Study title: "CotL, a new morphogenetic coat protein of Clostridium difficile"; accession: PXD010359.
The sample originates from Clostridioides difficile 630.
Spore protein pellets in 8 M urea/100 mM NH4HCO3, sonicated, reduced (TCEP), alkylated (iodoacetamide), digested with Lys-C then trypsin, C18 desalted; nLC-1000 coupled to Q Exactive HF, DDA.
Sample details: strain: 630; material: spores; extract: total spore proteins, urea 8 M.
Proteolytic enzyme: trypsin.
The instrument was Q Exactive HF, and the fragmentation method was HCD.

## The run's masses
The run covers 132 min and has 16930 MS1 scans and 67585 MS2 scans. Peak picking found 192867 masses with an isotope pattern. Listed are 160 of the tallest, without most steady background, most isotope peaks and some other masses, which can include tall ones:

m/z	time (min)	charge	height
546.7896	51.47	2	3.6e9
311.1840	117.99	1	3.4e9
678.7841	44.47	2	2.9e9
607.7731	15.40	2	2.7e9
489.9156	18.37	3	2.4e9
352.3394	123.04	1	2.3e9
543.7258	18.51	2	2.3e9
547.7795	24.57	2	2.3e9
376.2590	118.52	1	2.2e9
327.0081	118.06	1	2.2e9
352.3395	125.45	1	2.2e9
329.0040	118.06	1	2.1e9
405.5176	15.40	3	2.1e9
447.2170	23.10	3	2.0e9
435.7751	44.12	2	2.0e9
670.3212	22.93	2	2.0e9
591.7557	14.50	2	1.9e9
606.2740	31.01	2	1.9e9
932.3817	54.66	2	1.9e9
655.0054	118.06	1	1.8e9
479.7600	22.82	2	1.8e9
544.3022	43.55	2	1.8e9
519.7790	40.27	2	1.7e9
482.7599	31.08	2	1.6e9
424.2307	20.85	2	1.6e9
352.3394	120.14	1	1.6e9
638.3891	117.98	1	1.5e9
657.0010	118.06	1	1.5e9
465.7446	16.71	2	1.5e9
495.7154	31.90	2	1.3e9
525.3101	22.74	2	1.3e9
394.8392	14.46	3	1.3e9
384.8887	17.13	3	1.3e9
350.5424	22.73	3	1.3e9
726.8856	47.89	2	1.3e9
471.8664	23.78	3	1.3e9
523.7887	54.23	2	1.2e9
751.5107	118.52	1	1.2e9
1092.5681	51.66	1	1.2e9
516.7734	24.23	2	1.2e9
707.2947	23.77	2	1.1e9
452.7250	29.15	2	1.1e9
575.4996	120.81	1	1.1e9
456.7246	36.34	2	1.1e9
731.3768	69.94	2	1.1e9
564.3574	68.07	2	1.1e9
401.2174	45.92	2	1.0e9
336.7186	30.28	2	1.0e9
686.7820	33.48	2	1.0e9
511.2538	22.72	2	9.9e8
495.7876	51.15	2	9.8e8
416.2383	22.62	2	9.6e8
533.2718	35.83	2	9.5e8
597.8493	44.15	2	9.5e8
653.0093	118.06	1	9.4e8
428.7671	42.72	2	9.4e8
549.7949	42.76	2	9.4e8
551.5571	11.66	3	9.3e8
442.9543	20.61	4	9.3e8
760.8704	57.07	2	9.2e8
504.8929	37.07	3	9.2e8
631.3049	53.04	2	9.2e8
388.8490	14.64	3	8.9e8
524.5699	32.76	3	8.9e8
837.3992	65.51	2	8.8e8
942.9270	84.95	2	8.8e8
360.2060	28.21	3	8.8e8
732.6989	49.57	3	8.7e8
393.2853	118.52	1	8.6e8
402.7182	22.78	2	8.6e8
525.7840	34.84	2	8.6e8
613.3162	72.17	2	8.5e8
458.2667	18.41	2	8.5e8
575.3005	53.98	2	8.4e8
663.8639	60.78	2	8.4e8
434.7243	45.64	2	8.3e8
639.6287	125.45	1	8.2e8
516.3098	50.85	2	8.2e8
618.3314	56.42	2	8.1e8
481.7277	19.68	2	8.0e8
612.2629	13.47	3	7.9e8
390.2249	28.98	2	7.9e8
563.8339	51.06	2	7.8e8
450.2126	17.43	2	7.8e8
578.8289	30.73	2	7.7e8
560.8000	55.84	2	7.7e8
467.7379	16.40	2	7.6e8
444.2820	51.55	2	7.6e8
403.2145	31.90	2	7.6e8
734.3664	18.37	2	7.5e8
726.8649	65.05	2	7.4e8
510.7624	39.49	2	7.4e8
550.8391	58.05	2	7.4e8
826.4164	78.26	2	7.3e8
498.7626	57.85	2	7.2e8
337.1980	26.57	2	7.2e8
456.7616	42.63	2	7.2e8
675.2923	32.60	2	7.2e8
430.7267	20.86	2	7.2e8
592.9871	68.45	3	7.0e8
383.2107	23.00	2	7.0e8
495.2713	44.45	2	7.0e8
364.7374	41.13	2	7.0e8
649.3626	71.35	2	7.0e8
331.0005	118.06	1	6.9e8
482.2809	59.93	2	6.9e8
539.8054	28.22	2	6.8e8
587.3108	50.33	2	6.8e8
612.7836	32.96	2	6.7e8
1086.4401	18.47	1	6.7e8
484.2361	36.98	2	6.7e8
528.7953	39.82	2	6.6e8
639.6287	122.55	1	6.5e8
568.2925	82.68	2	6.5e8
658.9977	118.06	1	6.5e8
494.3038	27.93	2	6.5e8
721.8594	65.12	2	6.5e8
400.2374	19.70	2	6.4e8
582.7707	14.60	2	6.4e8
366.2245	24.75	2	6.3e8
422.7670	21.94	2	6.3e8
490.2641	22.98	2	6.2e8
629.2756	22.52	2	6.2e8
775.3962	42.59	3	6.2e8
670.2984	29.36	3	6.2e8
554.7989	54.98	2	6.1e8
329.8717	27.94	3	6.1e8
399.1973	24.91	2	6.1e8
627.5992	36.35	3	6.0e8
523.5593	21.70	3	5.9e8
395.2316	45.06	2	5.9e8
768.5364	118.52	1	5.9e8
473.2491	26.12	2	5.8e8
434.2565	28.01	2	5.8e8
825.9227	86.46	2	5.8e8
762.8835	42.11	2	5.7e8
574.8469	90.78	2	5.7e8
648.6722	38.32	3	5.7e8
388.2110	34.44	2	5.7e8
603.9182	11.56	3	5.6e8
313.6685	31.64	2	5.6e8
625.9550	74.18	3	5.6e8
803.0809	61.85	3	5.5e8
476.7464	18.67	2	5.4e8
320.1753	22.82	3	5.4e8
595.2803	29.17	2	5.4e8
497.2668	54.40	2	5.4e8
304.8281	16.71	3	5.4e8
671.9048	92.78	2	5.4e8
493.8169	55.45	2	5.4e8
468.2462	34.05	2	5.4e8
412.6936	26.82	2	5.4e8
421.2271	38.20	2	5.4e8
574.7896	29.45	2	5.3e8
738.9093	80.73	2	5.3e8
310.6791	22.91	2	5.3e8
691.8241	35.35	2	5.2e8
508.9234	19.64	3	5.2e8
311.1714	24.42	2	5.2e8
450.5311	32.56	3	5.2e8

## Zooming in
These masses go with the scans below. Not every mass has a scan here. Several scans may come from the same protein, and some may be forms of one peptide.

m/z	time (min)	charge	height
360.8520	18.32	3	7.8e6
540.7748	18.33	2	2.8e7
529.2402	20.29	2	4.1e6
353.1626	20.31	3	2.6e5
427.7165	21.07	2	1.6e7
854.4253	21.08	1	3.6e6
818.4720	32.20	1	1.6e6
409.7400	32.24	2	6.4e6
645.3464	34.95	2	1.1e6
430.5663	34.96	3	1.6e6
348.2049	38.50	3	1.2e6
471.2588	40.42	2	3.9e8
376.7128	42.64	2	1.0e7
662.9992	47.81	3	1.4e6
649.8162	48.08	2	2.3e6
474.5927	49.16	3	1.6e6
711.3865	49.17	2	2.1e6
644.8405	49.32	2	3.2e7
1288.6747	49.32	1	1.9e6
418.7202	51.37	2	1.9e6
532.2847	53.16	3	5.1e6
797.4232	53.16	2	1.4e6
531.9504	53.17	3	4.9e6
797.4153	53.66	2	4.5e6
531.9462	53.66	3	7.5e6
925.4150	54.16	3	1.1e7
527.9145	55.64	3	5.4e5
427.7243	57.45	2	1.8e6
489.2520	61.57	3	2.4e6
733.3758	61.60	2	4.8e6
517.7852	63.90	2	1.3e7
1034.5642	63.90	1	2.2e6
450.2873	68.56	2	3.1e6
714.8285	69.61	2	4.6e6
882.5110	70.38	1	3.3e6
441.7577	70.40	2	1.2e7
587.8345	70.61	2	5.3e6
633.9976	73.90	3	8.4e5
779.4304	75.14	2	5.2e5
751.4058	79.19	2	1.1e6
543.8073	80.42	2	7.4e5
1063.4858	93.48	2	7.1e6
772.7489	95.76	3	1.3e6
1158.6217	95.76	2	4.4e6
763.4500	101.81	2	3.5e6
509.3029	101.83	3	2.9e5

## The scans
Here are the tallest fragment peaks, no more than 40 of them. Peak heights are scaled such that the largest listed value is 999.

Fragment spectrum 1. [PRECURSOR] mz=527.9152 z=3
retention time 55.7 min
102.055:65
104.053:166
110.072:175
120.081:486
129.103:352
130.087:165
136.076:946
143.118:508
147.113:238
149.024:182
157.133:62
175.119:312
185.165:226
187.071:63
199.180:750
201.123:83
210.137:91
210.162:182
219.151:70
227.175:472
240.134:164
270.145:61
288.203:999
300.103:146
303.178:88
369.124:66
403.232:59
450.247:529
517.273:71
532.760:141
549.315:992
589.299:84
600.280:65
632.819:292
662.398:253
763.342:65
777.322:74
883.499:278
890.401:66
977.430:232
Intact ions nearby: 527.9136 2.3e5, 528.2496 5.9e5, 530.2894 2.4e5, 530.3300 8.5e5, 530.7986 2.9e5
Identified fragments:
175.119  y1 +R
288.203  y2 +I
403.232  y3 +D
517.273  y4 +N
532.760  y8^2
589.299  y9^2 +I
632.819  y10^2 +S
187.071  b2 +EG
890.401  y7-H2O
300.103  b3-H2O
102.055  a1
104.053  imm(M)
120.081  imm(F)
Match: EGMSIRFDENDIR, 0.99
Protein: DNA gyrase subunit A (gyrA, Q18C90)

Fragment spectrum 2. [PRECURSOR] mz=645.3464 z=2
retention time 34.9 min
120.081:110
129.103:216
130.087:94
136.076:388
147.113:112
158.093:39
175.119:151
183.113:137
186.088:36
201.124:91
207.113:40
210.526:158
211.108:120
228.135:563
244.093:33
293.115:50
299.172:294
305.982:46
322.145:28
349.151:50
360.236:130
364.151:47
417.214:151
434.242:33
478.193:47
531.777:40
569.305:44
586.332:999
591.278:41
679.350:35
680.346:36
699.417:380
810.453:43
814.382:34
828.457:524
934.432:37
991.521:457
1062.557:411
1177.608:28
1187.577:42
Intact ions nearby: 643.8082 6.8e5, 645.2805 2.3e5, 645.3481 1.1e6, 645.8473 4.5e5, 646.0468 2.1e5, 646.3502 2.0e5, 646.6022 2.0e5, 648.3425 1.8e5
Identified fragments:
175.119  y1 +R
360.236  y3 +GK
586.332  y5 +PE
699.417  y6 +I
828.457  y7 +E
991.521  y8 +Y
1062.557  y9 +A
531.777  y9^2
228.135  b2 +LN
299.172  b3 +A
591.278  b5 +YE
158.093  y1-NH3
569.305  y5-NH3
810.453  y7-H2O
211.108  b2-NH3
186.088  int(NA)
293.115  int(YE)
349.151  int(NAY)
364.151  int(AYE)
478.193  int(NAYE)
136.076  imm(Y)
Match: LNAYEIPEGKR, 0.99
Protein: DNA gyrase subunit A (gyrA, Q18C90)

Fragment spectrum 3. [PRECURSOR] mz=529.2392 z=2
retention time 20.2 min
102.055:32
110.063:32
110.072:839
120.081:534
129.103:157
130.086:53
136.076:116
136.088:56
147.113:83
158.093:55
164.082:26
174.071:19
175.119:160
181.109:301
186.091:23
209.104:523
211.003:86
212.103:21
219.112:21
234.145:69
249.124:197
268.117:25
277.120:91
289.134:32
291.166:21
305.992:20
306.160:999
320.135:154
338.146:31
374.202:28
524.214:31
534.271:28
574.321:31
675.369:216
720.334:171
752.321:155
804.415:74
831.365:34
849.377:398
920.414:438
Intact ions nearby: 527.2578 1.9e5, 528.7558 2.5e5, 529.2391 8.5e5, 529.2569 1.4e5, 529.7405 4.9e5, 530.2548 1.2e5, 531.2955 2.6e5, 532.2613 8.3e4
Identified fragments:
175.119  y1 +R
306.160  y2 +M
534.271  y4 +ID
720.334  y6 +GE
849.377  y7 +E
920.414  y8 +A
209.104  b2 +HA
338.146  b3 +E
524.214  b5 +GE
752.321  b7 +ID
158.093  y1-NH3
289.134  y2-NH3
831.365  y7-H2O
320.135  b3-H2O
181.109  a2
102.055  imm(E)
110.072  imm(H)
Match: HAEGEIDMR, 0.99
Protein: DNA gyrase subunit A (gyrA, Q18C90)

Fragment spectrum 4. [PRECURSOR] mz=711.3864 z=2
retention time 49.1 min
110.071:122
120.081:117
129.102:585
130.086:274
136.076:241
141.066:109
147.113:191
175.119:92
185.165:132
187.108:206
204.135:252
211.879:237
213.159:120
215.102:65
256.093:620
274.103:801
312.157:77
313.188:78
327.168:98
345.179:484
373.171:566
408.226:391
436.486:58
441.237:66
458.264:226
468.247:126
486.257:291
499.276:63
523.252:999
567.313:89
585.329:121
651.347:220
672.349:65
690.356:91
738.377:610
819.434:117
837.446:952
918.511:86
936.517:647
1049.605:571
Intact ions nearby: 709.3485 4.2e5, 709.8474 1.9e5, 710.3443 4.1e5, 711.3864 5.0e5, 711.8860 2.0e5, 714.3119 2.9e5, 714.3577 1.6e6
Identified fragments:
147.113  y1 +K
204.135  y2 +G
408.226  y4 +GF
523.252  y5 +N[Deamidated]
651.347  y6 +K
738.377  y7 +S
837.446  y8 +V
936.517  y9 +V
1049.605  y10 +L
274.103  b3 +GTD
373.171  b4 +V
486.257  b5 +L
585.329  b6 +V
129.102  y1-H2O
130.086  y1-NH3
187.108  y2-NH3
819.434  y8-H2O
918.511  y9-H2O
141.066  b2-H2O
256.093  b3-H2O
468.247  b5-H2O
567.313  b6-H2O
345.179  a4
458.264  a5
185.165  int(VL-CO)
213.159  int(VL)
215.102  int(DV)
120.081  imm(F)
Match: GTDVLVVSKN[Deamidated]GFGK, 0.99
Protein: DNA gyrase subunit A (gyrA, Q18C90)

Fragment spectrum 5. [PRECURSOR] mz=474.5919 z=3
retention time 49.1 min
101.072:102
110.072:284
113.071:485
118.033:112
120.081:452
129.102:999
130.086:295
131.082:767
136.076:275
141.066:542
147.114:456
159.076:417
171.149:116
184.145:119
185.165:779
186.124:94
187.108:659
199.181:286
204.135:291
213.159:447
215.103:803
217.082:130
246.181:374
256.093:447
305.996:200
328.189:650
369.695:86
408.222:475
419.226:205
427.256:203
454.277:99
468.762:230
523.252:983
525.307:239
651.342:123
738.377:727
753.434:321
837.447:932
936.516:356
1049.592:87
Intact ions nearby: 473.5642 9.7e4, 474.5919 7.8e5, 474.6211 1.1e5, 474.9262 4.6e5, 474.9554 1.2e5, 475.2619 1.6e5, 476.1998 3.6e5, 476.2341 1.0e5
The same neutral mass as scan 4, in a different charge state and at about the same time. The peaks in common include that scan's y2, y4, y5, y6, y7, y8, y9 and y10.
Identified fragments:
147.114  y1 +K
204.135  y2 +G
408.222  y4 +GF
523.252  y5 +N[Deamidated]
651.342  y6 +K
738.377  y7 +S
369.695  y7^2
837.447  y8 +V
419.226  y8^2
936.516  y9 +V
468.762  y9^2
1049.592  y10 +L
525.307  y10^2
159.076  b2 +GT
129.102  y1-H2O
130.086  y1-NH3
186.124  y2-H2O
187.108  y2-NH3
141.066  b2-H2O
256.093  b3-H2O
131.082  a2
185.165  int(VL-CO)
213.159  int(VL)
215.103  int(DV)
217.082  int(TD)
328.189  int(DVL)
427.256  int(DVLV)
120.081  imm(F)
Match: GTDVLVVSKN[Deamidated]GFGK, 0.99
Protein: DNA gyrase subunit A (gyrA, Q18C90)

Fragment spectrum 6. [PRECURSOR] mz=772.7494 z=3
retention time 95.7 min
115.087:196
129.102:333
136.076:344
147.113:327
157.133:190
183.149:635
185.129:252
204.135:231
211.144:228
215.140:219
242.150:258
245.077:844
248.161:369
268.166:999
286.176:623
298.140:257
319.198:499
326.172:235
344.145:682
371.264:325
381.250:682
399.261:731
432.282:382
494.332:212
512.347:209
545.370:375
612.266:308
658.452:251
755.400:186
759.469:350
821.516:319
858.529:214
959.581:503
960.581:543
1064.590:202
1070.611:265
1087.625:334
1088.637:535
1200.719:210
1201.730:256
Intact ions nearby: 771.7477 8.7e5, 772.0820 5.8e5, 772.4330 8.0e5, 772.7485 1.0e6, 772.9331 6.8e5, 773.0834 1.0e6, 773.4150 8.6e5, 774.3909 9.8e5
Identified fragments:
147.113  y1 +K
248.161  y2 +T
319.198  y3 +A
432.282  y4 +L
545.370  y5 +L
658.452  y6 +L
821.516  y7 +Y
1064.590  y9 +NE
185.129  b2 +IA
286.176  b3 +T
399.261  b4 +L
512.347  b5 +I
129.102  y1-H2O
268.166  b3-H2O
381.250  b4-H2O
494.332  b5-H2O
157.133  a2
371.264  a4
183.149  int(IP-CO)
211.144  int(IP)
215.140  int(TL)
245.077  int(DE)
326.172  int(PID)
612.266  int(PIDGND)
136.076  imm(Y)
Match: IATLIPIDGNDENEYLLLATK, 0.99
Protein: DNA gyrase subunit A (gyrA, Q18C90)

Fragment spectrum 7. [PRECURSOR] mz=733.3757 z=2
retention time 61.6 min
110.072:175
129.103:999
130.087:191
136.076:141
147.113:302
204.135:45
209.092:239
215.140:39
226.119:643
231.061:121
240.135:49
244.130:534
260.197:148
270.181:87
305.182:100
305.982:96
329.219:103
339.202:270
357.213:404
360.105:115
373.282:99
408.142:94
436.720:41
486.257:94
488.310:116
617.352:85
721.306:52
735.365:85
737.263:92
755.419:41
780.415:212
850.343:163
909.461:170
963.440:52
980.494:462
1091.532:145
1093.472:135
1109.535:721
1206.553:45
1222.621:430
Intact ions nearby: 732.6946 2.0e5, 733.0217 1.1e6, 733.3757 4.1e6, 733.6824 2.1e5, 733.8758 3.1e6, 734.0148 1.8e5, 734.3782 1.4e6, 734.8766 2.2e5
Identified fragments:
147.113  y1 +K
260.197  y2 +I
373.282  y3 +L
488.310  y4 +D
617.352  y5 +E
780.415  y6 +Y
909.461  y7 +E
980.494  y8 +A
1109.535  y9 +E
1222.621  y10 +I
244.130  b2 +DK
357.213  b3 +I
486.257  b4 +E
1093.472  b9
1206.553  b10 +L
129.103  y1-H2O
130.087  y1-NH3
1091.532  y9-H2O
226.119  b2-H2O
339.202  b3-H2O
329.219  a3
408.142  int(YED)
136.076  imm(Y)
Match: DKIEAEYEDLIK, 0.99
Protein: DNA gyrase subunit A (gyrA, Q18C90)

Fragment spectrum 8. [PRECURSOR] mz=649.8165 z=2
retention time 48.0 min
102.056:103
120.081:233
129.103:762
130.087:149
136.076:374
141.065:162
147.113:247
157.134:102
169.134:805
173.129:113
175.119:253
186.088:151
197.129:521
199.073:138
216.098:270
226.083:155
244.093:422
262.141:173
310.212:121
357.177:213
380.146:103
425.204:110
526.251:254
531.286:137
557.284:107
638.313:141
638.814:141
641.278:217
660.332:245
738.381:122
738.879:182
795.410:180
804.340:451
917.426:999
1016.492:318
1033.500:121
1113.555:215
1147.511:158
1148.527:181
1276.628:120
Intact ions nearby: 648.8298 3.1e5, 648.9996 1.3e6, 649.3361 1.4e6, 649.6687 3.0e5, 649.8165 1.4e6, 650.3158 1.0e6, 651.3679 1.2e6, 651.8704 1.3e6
Identified fragments:
147.113  y1 +K
262.141  y2 +D
425.204  y3 +Y
526.251  y4 +T
641.278  y5 +D
804.340  y6 +Y
917.426  y7 +L
1016.492  y8 +V
1113.555  y9 +P
557.284  y9^2
186.088  b3 +GGA
129.103  y1-H2O
130.087  y1-NH3
310.212  int(PVL)
380.146  int(YDT)
136.076  imm(Y)
Match: GGAPVLYDTYDK, 0.99
Protein: ABC-type transport system, aminoacid-family extracellular solute-binding protein (CD630_17740, Q186Y3)

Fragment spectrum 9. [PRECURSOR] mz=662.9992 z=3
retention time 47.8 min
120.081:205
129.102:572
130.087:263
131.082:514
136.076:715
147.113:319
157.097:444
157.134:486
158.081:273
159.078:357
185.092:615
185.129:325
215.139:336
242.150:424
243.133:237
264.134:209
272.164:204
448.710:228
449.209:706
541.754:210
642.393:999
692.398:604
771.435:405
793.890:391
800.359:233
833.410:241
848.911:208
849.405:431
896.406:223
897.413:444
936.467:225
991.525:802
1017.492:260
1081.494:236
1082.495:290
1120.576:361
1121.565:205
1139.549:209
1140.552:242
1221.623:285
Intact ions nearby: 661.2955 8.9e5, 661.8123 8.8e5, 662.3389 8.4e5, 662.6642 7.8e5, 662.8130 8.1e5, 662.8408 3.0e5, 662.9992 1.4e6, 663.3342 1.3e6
Identified fragments:
147.113  y1 +K
897.413  y8
449.209  y8^2
272.164  b3 +GIT
991.525  b9
129.102  y1-H2O
130.087  y1-NH3
849.405  y15-H2O^2
120.081  imm(F)
Match: GITLSKEDFVVSM[Oxidation]NLCSK, 0.35
Protein: DNA gyrase subunit A (gyrA, Q18C90), if the peptide is right

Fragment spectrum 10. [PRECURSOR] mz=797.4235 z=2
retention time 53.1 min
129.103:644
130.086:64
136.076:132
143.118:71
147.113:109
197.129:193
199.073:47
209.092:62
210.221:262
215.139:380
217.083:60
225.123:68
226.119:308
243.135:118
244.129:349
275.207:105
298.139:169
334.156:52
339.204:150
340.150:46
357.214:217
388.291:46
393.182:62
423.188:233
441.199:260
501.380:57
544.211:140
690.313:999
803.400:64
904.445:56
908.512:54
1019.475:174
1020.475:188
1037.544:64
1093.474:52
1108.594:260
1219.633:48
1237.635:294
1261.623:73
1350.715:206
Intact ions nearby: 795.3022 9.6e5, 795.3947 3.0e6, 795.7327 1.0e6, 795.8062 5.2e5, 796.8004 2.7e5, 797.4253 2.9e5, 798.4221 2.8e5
Compared with scan 7, the neutral mass is about 128.10 Da heavier. Recurring here: scan 7's b2, b3, b9 and y1. Shifted by that mass: scan 7's y2 to 388.291 (y3 here), y3 to 501.380 (y4 here), y6 to 908.512 (y7 here), y7 to 1037.544 (y8 here), y8 to 1108.594 (y9 here).
Identified fragments:
147.113  y1 +K
275.207  y2 +K
388.291  y3 +I
501.380  y4 +L
908.512  y7 +YED
1037.544  y8 +E
1108.594  y9 +A
1237.635  y10 +E
1350.715  y11 +I
244.129  b2 +DK
357.214  b3 +I
1093.474  b9
129.103  y1-H2O
130.086  y1-NH3
1219.633  y10-H2O
226.119  b2-H2O
339.204  b3-H2O
136.076  imm(Y)
Match: DKIEAEYEDLIKK, 0.99
Protein: DNA gyrase subunit A (gyrA, Q18C90)

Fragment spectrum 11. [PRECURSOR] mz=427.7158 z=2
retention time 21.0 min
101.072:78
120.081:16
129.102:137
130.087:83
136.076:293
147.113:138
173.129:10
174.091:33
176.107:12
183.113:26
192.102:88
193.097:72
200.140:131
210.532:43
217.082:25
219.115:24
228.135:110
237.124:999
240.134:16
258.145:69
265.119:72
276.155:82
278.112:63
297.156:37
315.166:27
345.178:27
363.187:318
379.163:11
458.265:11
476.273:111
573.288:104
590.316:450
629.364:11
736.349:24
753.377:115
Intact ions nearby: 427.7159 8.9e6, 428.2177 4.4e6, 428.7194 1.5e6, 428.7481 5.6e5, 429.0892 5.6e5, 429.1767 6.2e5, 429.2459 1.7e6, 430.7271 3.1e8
Identified fragments:
147.113  y1 +K
276.155  y2 +E
363.187  y3 +S
476.273  y4 +I
590.316  y5 +N
753.377  y6 +Y
265.119  b2 +TY
379.163  b3 +N
129.102  y1-H2O
130.087  y1-NH3
258.145  y2-H2O
345.178  y3-H2O
458.265  y4-H2O
573.288  y5-NH3
736.349  y6-NH3
237.124  a2
200.140  int(NI-CO)
217.082  int(SE)
228.135  int(NI)
278.112  int(YN)
297.156  int(NIS-H2O)
315.166  int(NIS)
136.076  imm(Y)
Match: TYNISEK, 0.99
Protein: DNA gyrase subunit A (gyrA, Q18C90)

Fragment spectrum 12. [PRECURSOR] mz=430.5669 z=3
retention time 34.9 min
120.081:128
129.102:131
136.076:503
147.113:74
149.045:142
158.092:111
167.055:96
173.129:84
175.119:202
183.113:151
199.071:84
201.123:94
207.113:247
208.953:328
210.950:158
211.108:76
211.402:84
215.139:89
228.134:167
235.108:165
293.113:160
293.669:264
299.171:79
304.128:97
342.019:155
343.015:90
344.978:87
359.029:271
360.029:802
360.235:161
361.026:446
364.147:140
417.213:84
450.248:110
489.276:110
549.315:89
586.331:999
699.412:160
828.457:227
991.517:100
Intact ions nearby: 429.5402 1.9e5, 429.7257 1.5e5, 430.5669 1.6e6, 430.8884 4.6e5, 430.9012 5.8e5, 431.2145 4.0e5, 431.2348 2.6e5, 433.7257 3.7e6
Same neutral mass as scan 2, in a different charge state and at about the same time. The peaks in common include that scan's b2, b3, y1, y3, y5, y6, y7 and y8.
Identified fragments:
175.119  y1 +R
360.235  y3 +GK
489.276  y4 +E
586.331  y5 +P
293.669  y5^2
699.412  y6 +I
828.457  y7 +E
991.517  y8 +Y
228.134  b2 +LN
299.171  b3 +A
158.092  y1-NH3
211.108  b2-NH3
207.113  int(AY-CO)
235.108  int(AY)
293.113  int(YE)
364.147  int(AYE)
136.076  imm(Y)
Match: LNAYEIPEGKR, 0.99
Protein: DNA gyrase subunit A (gyrA, Q18C90)

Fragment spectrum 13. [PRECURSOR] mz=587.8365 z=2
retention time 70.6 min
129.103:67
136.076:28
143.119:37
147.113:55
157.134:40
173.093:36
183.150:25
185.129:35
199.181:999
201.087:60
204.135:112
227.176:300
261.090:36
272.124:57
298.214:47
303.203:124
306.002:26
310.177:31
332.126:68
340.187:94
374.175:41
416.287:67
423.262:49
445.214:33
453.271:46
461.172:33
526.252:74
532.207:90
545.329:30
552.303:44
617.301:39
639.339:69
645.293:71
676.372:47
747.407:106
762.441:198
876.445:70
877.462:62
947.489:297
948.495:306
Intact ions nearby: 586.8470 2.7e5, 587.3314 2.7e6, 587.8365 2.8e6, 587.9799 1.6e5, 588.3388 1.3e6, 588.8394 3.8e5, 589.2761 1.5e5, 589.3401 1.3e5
Identified fragments:
147.113  y1 +K
310.177  y2 +Y
423.262  y3 +I
552.303  y4 +E
762.441  y6 +PI
877.462  y7 +D
948.495  y8 +A
227.176  b2 +II
298.214  b3 +A
129.103  y1-H2O
199.181  a2
157.134  int(IA-CO)
185.129  int(IA)
340.187  int(PIE)
453.271  int(PIEI)
136.076  imm(Y)
Match: IIADPIEIYK, 0.90
Protein: Transcriptional regulator, MerR family (CD630_14220, Q18BU2)
Another precursor seems to contribute: LIAEAMEIVGK/2 at m/z 587.33, with y2 204.135, y3 303.203, y4 416.287, y5 545.329, y6 676.372, y7 747.407, y8 876.445, y9 947.489

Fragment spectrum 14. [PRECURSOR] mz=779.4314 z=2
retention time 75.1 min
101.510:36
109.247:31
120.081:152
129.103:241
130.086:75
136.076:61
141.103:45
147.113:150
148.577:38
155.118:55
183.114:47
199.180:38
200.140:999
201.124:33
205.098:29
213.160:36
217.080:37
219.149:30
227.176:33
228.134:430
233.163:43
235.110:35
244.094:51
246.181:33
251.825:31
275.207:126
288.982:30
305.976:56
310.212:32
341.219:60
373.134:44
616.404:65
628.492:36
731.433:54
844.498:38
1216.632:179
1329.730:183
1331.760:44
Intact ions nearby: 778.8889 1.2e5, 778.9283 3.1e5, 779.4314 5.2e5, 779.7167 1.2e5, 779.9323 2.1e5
Identified fragments:
147.113  y1 +K
275.207  y2 +K
616.404  y5 +LID
731.433  y6 +D
1216.632  y10
1329.730  y11 +L
228.134  b2 +NI
341.219  b3 +L
129.103  y1-H2O
130.086  y1-NH3
200.140  a2
199.180  int(IL-CO)
227.176  int(IL)
244.094  int(NE)
373.134  int(NEE)
Match: NILNEELDLIDKK at M+1, 0.99
Protein: Transcriptional regulator, MerR family (CD630_14220, Q18BU2)

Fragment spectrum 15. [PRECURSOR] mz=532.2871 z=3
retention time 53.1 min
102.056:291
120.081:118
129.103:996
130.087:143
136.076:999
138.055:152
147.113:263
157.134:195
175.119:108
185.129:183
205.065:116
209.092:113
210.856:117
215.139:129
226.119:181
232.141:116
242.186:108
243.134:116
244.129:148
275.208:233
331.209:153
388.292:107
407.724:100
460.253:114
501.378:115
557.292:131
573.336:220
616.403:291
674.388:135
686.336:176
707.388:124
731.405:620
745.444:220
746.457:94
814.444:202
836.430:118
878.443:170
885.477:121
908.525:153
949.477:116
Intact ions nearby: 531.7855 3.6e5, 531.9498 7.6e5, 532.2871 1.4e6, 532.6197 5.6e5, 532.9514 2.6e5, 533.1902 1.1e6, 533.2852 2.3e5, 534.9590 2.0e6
Identified fragments:
147.113  y1 +K
275.208  y2 +K
388.292  y3 +I
501.378  y4 +L
616.403  y5 +D
745.444  y6 +E
244.129  b2 +DK
557.292  b5 +IEA
686.336  b6 +E
129.103  y1-H2O
130.087  y1-NH3
226.119  b2-H2O
215.139  int(IE-CO)
242.186  int(KI)
243.134  int(IE)
102.056  imm(E)
136.076  imm(Y)
Match: DKIEAEYEDLIKK at M+1, 0.99
Protein: DNA gyrase subunit A (gyrA, Q18C90)

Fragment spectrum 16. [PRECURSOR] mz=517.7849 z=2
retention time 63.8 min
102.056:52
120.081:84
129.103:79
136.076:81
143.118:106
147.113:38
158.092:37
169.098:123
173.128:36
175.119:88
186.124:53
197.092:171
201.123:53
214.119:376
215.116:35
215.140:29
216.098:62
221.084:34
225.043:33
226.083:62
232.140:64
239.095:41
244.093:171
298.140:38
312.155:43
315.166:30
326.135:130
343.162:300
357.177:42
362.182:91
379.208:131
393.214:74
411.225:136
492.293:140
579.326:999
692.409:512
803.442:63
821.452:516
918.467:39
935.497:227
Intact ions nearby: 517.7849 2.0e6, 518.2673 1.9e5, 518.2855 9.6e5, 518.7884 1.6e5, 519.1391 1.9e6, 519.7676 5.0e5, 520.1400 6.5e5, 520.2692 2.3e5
Identified fragments:
175.119  y1 +R
232.140  y2 +G
379.208  y3 +F
492.293  y4 +L
579.326  y5 +S
692.409  y6 +I
821.452  y7 +E
411.225  y7^2
935.497  y8 +N
214.119  b2 +VN
343.162  b3 +E
158.092  y1-NH3
215.116  y2-NH3
362.182  y3-NH3
918.467  y8-NH3
197.092  b2-NH3
326.135  b3-NH3
186.124  a2
315.166  a3
173.128  int(IS-CO)
201.123  int(IS)
216.098  int(NE-CO)
226.083  int(NE-H2O)
244.093  int(NE)
357.177  int(NEI)
102.056  imm(E)
120.081  imm(F)
Match: VNEISLFGR, 0.99
Protein: DNA gyrase subunit A (gyrA, Q18C90)

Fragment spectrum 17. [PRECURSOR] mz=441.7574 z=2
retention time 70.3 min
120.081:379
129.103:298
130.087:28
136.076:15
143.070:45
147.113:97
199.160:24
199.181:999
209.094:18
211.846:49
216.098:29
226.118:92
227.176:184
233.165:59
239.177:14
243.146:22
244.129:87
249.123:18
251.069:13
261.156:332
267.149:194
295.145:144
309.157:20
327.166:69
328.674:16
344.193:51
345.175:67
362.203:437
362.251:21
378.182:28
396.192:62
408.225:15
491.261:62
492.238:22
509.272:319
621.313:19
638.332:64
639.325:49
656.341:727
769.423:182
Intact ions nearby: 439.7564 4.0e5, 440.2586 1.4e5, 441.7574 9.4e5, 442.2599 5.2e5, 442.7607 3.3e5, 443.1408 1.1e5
Identified fragments:
147.113  y1 +K
261.156  y2 +N
362.203  y3 +T
509.272  y4 +F
656.341  y5 +F
328.674  y5^2
769.423  y6 +L
227.176  b2 +LL
129.103  y1-H2O
130.087  y1-NH3
243.146  y2-H2O
244.129  y2-NH3
344.193  y3-H2O
345.175  y3-NH3
491.261  y4-H2O
638.332  y5-H2O
199.181  a2
216.098  int(TN)
249.123  int(FT)
267.149  int(FF-CO)
295.145  int(FF)
378.182  int(FFT-H2O)
396.192  int(FFT)
408.225  int(LFF)
120.081  imm(F)
Match: LLFFTNK, 0.99
Protein: DNA gyrase subunit A (gyrA, Q18C90)

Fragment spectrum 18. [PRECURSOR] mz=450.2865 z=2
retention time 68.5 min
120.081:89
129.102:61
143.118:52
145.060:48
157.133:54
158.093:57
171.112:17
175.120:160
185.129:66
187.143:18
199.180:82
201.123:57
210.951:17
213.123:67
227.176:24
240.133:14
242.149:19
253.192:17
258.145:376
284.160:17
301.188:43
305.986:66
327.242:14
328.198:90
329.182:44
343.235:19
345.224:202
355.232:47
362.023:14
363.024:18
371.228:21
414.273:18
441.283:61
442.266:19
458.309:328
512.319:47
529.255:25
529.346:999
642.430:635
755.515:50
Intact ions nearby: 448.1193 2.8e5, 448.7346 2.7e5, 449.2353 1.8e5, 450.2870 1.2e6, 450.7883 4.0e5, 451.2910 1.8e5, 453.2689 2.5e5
Identified fragments:
175.120  y1 +R
345.224  y3 +GL
458.309  y4 +I
529.346  y5 +A
642.430  y6 +I
755.515  y7 +L
145.060  b2 +SG
258.145  b3 +L
371.228  b4 +I
442.266  b5 +A
158.093  y1-NH3
328.198  y3-NH3
512.319  y5-NH3
240.133  b3-H2O
343.235  a4
414.273  a5
441.283  precursor-H2O^2
143.118  int(GL-CO)
157.133  int(IA-CO)
171.112  int(GL)
185.129  int(IA)
199.180  int(LI-CO)
227.176  int(LI)
242.149  int(AIG)
355.232  int(GLIA)
Match: SGLIAIGLR, 0.99
Protein: DNA gyrase subunit A (gyrA, Q18C90)

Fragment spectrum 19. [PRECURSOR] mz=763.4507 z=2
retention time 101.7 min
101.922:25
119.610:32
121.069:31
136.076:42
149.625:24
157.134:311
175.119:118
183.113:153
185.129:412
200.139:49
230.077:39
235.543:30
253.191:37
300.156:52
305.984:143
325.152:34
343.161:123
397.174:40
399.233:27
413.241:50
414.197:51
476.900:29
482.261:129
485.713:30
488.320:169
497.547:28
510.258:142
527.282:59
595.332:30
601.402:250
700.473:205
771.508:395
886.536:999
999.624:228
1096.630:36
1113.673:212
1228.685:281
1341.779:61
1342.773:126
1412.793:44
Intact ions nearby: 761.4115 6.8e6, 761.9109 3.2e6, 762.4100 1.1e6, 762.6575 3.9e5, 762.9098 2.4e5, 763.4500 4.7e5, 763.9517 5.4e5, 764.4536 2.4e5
Identified fragments:
175.119  y1 +R
488.320  y4 +SLI
601.402  y5 +I
700.473  y6 +V
771.508  y7 +A
886.536  y8 +D
999.624  y9 +I
1113.673  y10 +N
1228.685  y11 +D
1341.779  y12 +L
1412.793  y13 +A
185.129  b2 +IA
413.241  b4 +LD
527.282  b5 +N
1096.630  y10-NH3
510.258  b5-NH3
157.134  a2
230.077  int(DN)
300.156  int(ALD)
343.161  int(LDN)
414.197  int(ALDN)
Match: IALDNIDAVISLIR, 0.99
Protein: DNA gyrase subunit A (gyrA, Q18C90)

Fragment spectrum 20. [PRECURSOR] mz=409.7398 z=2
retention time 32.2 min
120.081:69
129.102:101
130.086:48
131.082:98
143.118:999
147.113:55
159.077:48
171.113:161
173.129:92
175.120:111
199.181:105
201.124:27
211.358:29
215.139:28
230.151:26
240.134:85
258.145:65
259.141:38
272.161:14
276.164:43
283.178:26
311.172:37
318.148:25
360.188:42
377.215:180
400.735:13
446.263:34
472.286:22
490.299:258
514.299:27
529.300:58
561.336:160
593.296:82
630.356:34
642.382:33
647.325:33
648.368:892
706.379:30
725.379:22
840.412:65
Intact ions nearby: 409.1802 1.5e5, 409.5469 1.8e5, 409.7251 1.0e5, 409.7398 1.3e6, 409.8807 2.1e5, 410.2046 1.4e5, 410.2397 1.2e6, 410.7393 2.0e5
Identified fragments:
175.120  y1 +R
276.164  y2 +T
377.215  y3 +T
490.299  y4 +L
561.336  y5 +A
648.368  y6 +S
171.113  b2 +GI
258.145  b3 +S
259.141  y2-NH3
360.188  y3-NH3
472.286  y4-H2O
630.356  y6-H2O
240.134  b3-H2O
311.172  b4-H2O
143.118  a2
230.151  a3
400.735  precursor-H2O^2
131.082  int(SA-CO)
159.077  int(SA)
173.129  int(IS-CO)
201.124  int(IS)
215.139  int(LT)
272.161  int(ISA)
Match: GISALTTR, 0.99
Protein: DNA gyrase subunit A (gyrA, Q18C90)

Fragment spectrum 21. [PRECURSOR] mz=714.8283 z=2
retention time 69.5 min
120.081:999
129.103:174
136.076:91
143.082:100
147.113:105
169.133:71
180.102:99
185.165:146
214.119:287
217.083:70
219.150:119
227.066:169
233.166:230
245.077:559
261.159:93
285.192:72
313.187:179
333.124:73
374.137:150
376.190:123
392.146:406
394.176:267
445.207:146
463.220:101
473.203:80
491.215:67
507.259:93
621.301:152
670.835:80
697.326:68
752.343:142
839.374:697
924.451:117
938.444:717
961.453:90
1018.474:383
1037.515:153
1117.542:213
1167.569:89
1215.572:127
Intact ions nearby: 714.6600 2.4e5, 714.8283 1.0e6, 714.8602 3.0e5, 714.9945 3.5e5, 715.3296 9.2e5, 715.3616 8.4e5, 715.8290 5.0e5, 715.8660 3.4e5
Identified fragments:
147.113  y1 +K
394.176  y3 +C[Carbamidomethyl]S
507.259  y4 +L
621.301  y5 +N
752.343  y6 +M
839.374  y7 +S
938.444  y8 +V
1037.515  y9 +V
245.077  b2 +ED
392.146  b3 +F
491.215  b4 +V
129.103  y1-H2O
227.066  b2-H2O
374.137  b3-H2O
473.203  b4-H2O
217.083  a2
463.220  a4
333.124  int(SMN)
120.081  imm(F)
Match: EDFVVSMNLC[Carbamidomethyl]SK, 0.99
Protein: DNA gyrase subunit A (gyrA, Q18C90)

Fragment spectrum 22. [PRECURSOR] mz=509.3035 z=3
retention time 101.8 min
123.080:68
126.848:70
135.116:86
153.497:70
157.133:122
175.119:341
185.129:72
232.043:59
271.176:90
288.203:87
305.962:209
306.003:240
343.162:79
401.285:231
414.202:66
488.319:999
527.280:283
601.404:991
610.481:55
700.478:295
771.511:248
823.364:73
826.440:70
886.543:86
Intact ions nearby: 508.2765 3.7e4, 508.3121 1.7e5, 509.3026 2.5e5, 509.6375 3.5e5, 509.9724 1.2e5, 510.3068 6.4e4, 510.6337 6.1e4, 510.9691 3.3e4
Same neutral mass as scan 19, in a different charge state and at about the same time. Recurring here: scan 19's b2, b5, y1, y4, y5, y6, y7 and y8.
Identified fragments:
175.119  y1 +R
288.203  y2 +I
401.285  y3 +L
488.319  y4 +S
601.404  y5 +I
700.478  y6 +V
771.511  y7 +A
886.543  y8 +D
185.129  b2 +IA
527.280  b5 +LDN
826.440  b8 +IDA
271.176  y2-NH3
157.133  a2
343.162  int(LDN)
Match: IALDNIDAVISLIR, 0.99
Protein: DNA gyrase subunit A (gyrA, Q18C90)

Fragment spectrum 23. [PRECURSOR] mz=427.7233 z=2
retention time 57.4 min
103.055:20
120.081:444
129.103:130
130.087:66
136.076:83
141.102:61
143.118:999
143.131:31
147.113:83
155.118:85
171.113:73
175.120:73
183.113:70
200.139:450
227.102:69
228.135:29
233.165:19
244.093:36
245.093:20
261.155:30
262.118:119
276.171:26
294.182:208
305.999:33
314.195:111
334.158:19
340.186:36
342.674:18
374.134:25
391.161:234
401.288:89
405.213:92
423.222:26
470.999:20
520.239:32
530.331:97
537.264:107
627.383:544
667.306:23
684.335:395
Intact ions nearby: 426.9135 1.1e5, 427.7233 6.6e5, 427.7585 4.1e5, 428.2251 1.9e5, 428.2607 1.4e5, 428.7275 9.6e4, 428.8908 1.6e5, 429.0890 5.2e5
Identified fragments:
147.113  y1 +K
294.182  y2 +F
423.222  y3 +E
537.264  y4 +N
684.335  y5 +F
342.674  y5^2
171.113  b2 +GI
129.103  y1-H2O
130.087  y1-NH3
276.171  y2-H2O
405.213  y3-H2O
520.239  y4-NH3
667.306  y5-NH3
334.158  y5-NH3^2
143.118  a2
244.093  int(NE)
262.118  int(FN)
391.161  int(FNE)
120.081  imm(F)
Match: GIFNEFK, 0.95
Protein: Transcriptional regulator, MerR family (CD630_14220, Q18BU2)

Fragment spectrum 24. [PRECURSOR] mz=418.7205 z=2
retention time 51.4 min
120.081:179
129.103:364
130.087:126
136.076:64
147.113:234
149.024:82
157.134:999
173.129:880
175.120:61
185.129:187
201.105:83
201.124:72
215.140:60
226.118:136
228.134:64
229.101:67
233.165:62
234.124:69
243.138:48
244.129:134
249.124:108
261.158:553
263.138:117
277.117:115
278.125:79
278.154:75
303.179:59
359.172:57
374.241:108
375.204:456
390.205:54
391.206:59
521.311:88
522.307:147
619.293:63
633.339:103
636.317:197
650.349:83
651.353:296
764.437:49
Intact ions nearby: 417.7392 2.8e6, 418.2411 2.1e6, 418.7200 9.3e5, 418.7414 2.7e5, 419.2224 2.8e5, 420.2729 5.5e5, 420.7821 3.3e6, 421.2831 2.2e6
Identified fragments:
147.113  y1 +K
278.154  y2 +M
375.204  y3 +P
636.317  y5 +NF
201.124  b2 +SL
129.103  y1-H2O
130.087  y1-NH3
619.293  y5-NH3
173.129  a2
359.172  int(NFP)
120.081  imm(F)
Match: SLNFPMK, 0.95
Protein: Transcriptional regulator, MerR family (CD630_14220, Q18BU2)

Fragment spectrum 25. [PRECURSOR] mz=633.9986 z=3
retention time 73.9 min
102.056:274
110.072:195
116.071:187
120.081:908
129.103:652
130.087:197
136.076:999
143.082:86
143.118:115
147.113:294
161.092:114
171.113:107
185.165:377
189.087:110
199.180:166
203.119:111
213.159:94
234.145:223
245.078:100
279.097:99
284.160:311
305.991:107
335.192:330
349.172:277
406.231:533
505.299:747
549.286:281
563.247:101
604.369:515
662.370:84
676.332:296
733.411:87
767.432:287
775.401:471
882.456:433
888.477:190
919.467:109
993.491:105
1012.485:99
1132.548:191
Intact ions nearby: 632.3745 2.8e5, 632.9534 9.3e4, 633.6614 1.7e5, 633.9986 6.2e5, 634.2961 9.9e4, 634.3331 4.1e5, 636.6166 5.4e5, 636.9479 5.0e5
Identified fragments:
147.113  y1 +K
234.145  y2 +S
335.192  y3 +T
406.231  y4 +A
505.299  y5 +V
604.369  y6 +V
767.432  y7 +Y
882.456  y8 +D
213.159  b2 +VL
775.401  b7
888.477  b8 +L
1132.548  b10 +ED
129.103  y1-H2O
130.087  y1-NH3
993.491  y9-H2O
185.165  a2
143.118  int(GL-CO)
161.092  int(TS-CO)
171.113  int(GL)
189.087  int(TS)
245.078  int(ED)
279.097  int(DY)
102.056  imm(E)
120.081  imm(F)
136.076  imm(Y)
Match: VLKDDFGLEDYVVATSK at M+1, 0.99
Protein: ABC-type transport system, aminoacid-family extracellular solute-binding protein (CD630_17740, Q186Y3)

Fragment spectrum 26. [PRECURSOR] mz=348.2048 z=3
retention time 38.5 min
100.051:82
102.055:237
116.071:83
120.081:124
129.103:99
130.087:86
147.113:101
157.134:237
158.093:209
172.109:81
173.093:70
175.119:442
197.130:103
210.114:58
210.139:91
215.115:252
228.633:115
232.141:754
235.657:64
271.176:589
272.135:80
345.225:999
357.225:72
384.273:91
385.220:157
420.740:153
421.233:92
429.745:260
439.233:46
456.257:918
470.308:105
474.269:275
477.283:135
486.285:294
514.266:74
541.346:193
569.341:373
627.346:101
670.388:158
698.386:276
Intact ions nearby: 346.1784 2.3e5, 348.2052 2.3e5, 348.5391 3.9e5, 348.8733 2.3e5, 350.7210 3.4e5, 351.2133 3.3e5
Identified fragments:
175.119  y1 +R
232.141  y2 +G
345.225  y3 +I
474.269  y4 +E
429.745  y7^2 +RDL
486.285  y8^2 +L
456.257  b4
228.633  b4^2
569.341  b5 +L
698.386  b6 +E
158.093  y1-NH3
215.115  y2-NH3
420.740  y7-H2O^2
421.233  y7-NH3^2
477.283  y8-H2O^2
439.233  b4-NH3
157.134  a2
541.346  a5
670.388  a6
272.135  int(RD)
385.220  int(LRD)
514.266  int(RDLE)
102.055  imm(E)
Match: ALRDLEIGR, 0.99
Protein: ABC-type transport system, aminoacid-family extracellular solute-binding protein (CD630_17740, Q186Y3)

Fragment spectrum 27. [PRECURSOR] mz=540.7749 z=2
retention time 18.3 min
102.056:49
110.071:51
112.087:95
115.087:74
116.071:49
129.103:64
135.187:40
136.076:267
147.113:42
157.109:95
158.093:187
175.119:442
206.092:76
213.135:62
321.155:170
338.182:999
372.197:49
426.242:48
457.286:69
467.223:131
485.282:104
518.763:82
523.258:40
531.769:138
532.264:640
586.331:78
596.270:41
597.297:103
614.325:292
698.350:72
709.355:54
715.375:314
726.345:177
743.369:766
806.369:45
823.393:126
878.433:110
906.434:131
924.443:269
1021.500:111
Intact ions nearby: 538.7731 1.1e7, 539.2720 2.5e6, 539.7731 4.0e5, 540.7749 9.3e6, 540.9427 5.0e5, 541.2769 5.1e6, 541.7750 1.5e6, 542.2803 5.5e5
Identified fragments:
175.119  y1 +R
338.182  y2 +Y
467.223  y3 +E
596.270  y4 +E
709.355  y5 +I
823.393  y6 +N
924.443  y7 +T
372.197  b3 +RTN
485.282  b4 +I
614.325  b5 +E
743.369  b6 +E
906.434  b7 +Y
157.109  y1-H2O
158.093  y1-NH3
321.155  y2-NH3
806.369  y6-NH3
597.297  b5-NH3
726.345  b6-NH3
457.286  a4
586.331  a5
715.375  a6
878.433  a7
531.769  precursor-H2O^2
532.264  precursor-NH3^2
102.056  imm(E)
112.087  imm(R-NH3)
136.076  imm(Y)
Match: RTNIEEYR, 0.99
Protein: DNA gyrase subunit A (gyrA, Q18C90)

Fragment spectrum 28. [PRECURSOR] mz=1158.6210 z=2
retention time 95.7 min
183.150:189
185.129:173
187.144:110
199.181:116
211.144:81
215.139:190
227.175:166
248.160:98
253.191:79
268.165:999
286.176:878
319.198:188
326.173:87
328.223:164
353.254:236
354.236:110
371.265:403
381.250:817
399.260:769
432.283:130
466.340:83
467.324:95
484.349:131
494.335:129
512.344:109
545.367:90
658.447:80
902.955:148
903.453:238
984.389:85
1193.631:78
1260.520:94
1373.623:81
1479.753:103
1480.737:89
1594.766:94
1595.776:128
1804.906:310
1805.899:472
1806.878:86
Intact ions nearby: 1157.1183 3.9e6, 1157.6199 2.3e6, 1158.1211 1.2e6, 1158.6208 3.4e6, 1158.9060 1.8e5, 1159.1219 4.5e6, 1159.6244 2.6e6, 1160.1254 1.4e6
Same neutral mass as scan 6, at another charge and at about the same time. The peaks in common include that scan's b3, b4, b5, y2, y3, y4, y5 and y6.
Identified fragments:
248.160  y2 +TK
319.198  y3 +A
432.283  y4 +L
545.367  y5 +L
658.447  y6 +L
1193.631  y10
1594.766  y14
1804.906  y16 +PI
902.955  y16^2
185.129  b2 +IA
286.176  b3 +T
399.260  b4 +L
512.344  b5 +I
268.165  b3-H2O
381.250  b4-H2O
494.335  b5-H2O
371.265  a4
484.349  a5
183.150  int(IP-CO)
187.144  int(TL-CO)
199.181  int(LI-CO)
211.144  int(IP)
215.139  int(TL)
227.175  int(LI)
326.173  int(PID)
328.223  int(TLI)
903.453  y16^2 M+1
1595.776  y14 M+1
1805.899  y16 M+1
Match: IATLIPIDGNDENEYLLLATK, 0.99
Protein: DNA gyrase subunit A (gyrA, Q18C90)

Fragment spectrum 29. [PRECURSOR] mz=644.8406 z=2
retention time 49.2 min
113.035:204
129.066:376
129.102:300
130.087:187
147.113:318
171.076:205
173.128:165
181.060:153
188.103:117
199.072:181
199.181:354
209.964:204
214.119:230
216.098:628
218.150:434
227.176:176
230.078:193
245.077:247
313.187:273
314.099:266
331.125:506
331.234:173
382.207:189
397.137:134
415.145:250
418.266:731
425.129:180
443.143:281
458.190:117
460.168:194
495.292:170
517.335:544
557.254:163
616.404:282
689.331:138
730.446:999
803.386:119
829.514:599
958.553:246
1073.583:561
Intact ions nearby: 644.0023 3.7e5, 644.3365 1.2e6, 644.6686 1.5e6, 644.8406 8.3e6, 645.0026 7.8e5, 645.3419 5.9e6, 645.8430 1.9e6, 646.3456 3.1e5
Identified fragments:
147.113  y1 +K
218.150  y2 +A
331.234  y3 +I
418.266  y4 +S
517.335  y5 +V
616.404  y6 +V
730.446  y7 +N
829.514  y8 +V
958.553  y9 +E
1073.583  y10 +D
216.098  b2 +TN
331.125  b3 +D
460.168  b4 +E
129.102  y1-H2O
130.087  y1-NH3
199.072  b2-NH3
314.099  b3-NH3
443.143  b4-NH3
188.103  a2
214.119  int(VN)
230.078  int(ND)
245.077  int(DE)
313.187  int(VNV)
458.190  int(NDEV)
Match: TNDEVNVVSIAK, 0.99
Protein: DNA gyrase subunit A (gyrA, Q18C90)

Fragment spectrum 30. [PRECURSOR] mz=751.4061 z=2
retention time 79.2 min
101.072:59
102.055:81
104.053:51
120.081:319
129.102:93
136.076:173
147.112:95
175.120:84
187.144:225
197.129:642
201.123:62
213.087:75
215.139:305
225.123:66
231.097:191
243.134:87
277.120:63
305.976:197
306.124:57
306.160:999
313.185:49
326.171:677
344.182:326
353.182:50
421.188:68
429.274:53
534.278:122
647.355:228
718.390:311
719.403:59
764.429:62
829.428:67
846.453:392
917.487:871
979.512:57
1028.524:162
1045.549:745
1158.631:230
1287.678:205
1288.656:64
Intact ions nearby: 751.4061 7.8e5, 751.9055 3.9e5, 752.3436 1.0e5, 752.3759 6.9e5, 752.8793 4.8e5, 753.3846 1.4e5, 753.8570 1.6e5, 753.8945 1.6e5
Identified fragments:
175.120  y1 +R
306.160  y2 +M
421.188  y3 +D
534.278  y4 +L
647.355  y5 +I
718.390  y6 +A
846.453  y7 +Q
917.487  y8 +A
1045.549  y9 +Q
1158.631  y10 +I
1287.678  y11 +E
215.139  b2 +LT
344.182  b3 +E
829.428  y7-NH3
1028.524  y9-NH3
197.129  b2-H2O
326.171  b3-H2O
187.144  a2
213.087  int(TE-H2O)
225.123  int(EI-H2O)
231.097  int(TE)
243.134  int(EI)
101.072  imm(Q)
102.055  imm(E)
104.053  imm(M)
Match: LTEIQAQAILDMR, 0.99
Protein: DNA gyrase subunit A (gyrA, Q18C90)

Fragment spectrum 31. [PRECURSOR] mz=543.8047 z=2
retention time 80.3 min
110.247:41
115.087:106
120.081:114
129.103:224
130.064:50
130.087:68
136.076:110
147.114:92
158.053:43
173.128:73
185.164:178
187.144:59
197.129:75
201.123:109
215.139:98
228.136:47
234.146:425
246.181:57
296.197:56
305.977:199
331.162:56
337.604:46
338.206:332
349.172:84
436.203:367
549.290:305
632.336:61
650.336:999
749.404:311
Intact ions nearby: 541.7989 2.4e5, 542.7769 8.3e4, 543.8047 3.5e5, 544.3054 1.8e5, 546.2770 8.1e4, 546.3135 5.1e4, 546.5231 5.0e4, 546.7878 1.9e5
Identified fragments:
147.114  y1 +K
234.146  y2 +S
349.172  y3 +D
436.203  y4 +S
549.290  y5 +L
650.336  y6 +T
749.404  y7 +V
338.206  b3 +[Gln->pyro-Glu]-QII
129.103  y1-H2O
130.087  y1-NH3
331.162  y3-H2O
632.336  y6-H2O
197.129  a2
173.128  int(VT-CO)
187.144  int(TL-CO)
201.123  int(VT)
215.139  int(TL)
Match: [Gln->pyro-Glu]-QIIVTLSDSK, 0.99
Protein: ABC-type transport system, aminoacid-family extracellular solute-binding protein (CD630_17740, Q186Y3)

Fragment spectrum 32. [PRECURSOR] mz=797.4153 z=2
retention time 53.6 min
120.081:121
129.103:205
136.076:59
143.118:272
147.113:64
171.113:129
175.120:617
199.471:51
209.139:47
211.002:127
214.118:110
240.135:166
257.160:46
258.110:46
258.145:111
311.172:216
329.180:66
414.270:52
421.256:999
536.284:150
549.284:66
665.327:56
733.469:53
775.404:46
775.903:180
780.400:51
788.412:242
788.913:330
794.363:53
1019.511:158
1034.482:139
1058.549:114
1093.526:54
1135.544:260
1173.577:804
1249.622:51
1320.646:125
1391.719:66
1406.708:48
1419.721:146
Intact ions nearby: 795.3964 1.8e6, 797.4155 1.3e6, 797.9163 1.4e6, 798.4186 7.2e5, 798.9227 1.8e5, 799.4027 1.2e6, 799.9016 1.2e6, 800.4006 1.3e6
Relative to scan 20, the neutral mass is about 775.35 Da heavier. Shared peaks include that scan's b2, b3 and y1.
Identified fragments:
175.120  y1 +R
421.256  y3 +FV
536.284  y4 +D
665.327  y5 +E
794.363  y6 +E
171.113  b2 +GI
258.145  b3 +S
329.180  b4 +A
1058.549  b10
1173.577  b11 +D
1320.646  b12 +F
1419.721  b13 +V
257.160  y2-NH3
1034.482  y8-NH3
1135.544  y9-NH3
240.135  b3-H2O
311.172  b4-H2O
143.118  a2
1391.719  a13
788.412  precursor-H2O^2
120.081  imm(F)
788.913  precursor-H2O^2 M+1
Match: GISALTTREEDFVR, 0.99
Protein: DNA gyrase subunit A (gyrA, Q18C90)

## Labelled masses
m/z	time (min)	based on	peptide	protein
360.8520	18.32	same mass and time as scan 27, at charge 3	RTNIEEYR	gyrA
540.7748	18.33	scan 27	RTNIEEYR	gyrA
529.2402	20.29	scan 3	HAEGEIDMR	gyrA
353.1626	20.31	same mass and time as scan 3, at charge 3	HAEGEIDMR	gyrA
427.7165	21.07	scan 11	TYNISEK	gyrA
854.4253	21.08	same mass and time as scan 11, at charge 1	TYNISEK	gyrA
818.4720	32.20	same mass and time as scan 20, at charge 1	GISALTTR	gyrA
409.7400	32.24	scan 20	GISALTTR	gyrA
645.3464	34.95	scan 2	LNAYEIPEGKR	gyrA
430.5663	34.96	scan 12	LNAYEIPEGKR	gyrA
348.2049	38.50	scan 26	ALRDLEIGR	ABC-type transport system, aminoacid-family extracellular solute-binding protein (Q186Y3)
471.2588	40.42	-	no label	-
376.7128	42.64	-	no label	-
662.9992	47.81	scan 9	GITLSKEDFVVSM[Oxidation]NLCSK (only a guess)	gyrA, if the peptide is right
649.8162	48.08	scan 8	GGAPVLYDTYDK	ABC-type transport system, aminoacid-family extracellular solute-binding protein (Q186Y3)
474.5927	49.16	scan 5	GTDVLVVSKN[Deamidated]GFGK	gyrA
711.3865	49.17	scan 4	GTDVLVVSKN[Deamidated]GFGK	gyrA
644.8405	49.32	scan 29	TNDEVNVVSIAK	gyrA
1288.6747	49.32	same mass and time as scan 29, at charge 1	TNDEVNVVSIAK	gyrA
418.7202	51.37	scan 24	SLNFPMK	Transcriptional regulator, MerR family (Q18BU2)
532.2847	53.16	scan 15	DKIEAEYEDLIKK at M+1	gyrA
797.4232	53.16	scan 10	DKIEAEYEDLIKK	gyrA
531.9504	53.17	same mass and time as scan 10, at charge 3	DKIEAEYEDLIKK	gyrA
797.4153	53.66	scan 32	GISALTTREEDFVR	gyrA
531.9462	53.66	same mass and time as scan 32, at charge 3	GISALTTREEDFVR	gyrA
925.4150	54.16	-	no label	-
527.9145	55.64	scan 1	EGMSIRFDENDIR	gyrA
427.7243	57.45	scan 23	GIFNEFK	Transcriptional regulator, MerR family (Q18BU2)
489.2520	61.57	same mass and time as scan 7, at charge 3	DKIEAEYEDLIK	gyrA
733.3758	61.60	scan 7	DKIEAEYEDLIK	gyrA
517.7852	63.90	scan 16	VNEISLFGR	gyrA
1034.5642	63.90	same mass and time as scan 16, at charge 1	VNEISLFGR	gyrA
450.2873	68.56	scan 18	SGLIAIGLR	gyrA
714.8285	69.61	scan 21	EDFVVSMNLC[Carbamidomethyl]SK	gyrA
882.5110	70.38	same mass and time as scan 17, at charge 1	LLFFTNK	gyrA
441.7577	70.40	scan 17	LLFFTNK	gyrA
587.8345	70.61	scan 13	IIADPIEIYK	Transcriptional regulator, MerR family (Q18BU2)
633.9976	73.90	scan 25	VLKDDFGLEDYVVATSK at M+1	ABC-type transport system, aminoacid-family extracellular solute-binding protein (Q186Y3)
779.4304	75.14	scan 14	NILNEELDLIDKK at M+1	Transcriptional regulator, MerR family (Q18BU2)
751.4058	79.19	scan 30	LTEIQAQAILDMR	gyrA
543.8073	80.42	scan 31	[Gln->pyro-Glu]-QIIVTLSDSK	ABC-type transport system, aminoacid-family extracellular solute-binding protein (Q186Y3)
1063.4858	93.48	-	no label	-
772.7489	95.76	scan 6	IATLIPIDGNDENEYLLLATK	gyrA
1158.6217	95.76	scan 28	IATLIPIDGNDENEYLLLATK	gyrA
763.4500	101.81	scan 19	IALDNIDAVISLIR	gyrA
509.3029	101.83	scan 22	IALDNIDAVISLIR	gyrA

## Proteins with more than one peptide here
- Scans 1, 2, 3, 4, 5, 6, 7, 10, 11, 12, 15, 16, 17, 18, 19, 20, 21, 22, 27, 28, 29, 30 and 32: 18 peptides of DNA gyrase subunit A (gyrA, Q18C90). These scans cover residues 383-396, 414-426, 436-448, 487-495, 530-543, 554-560, 566-576, 595-615, 633-641, 664-676, 693-726, 737-743, 773-781 and 791-802 of its 808 residues. Scan 9 may belong here too.
- Scans 8, 25, 26 and 31: 4 peptides of ABC-type transport system, aminoacid-family extracellular solute-binding protein (CD630_17740, Q186Y3). These scans cover residues 130-139, 175-195 and 220-236 of its 267 residues.
- Scans 13, 14, 23 and 24: 4 peptides of Transcriptional regulator, MerR family (CD630_14220, Q18BU2). These scans cover residues 58-64, 80-92, 180-186 and 238-247 of its 269 residues.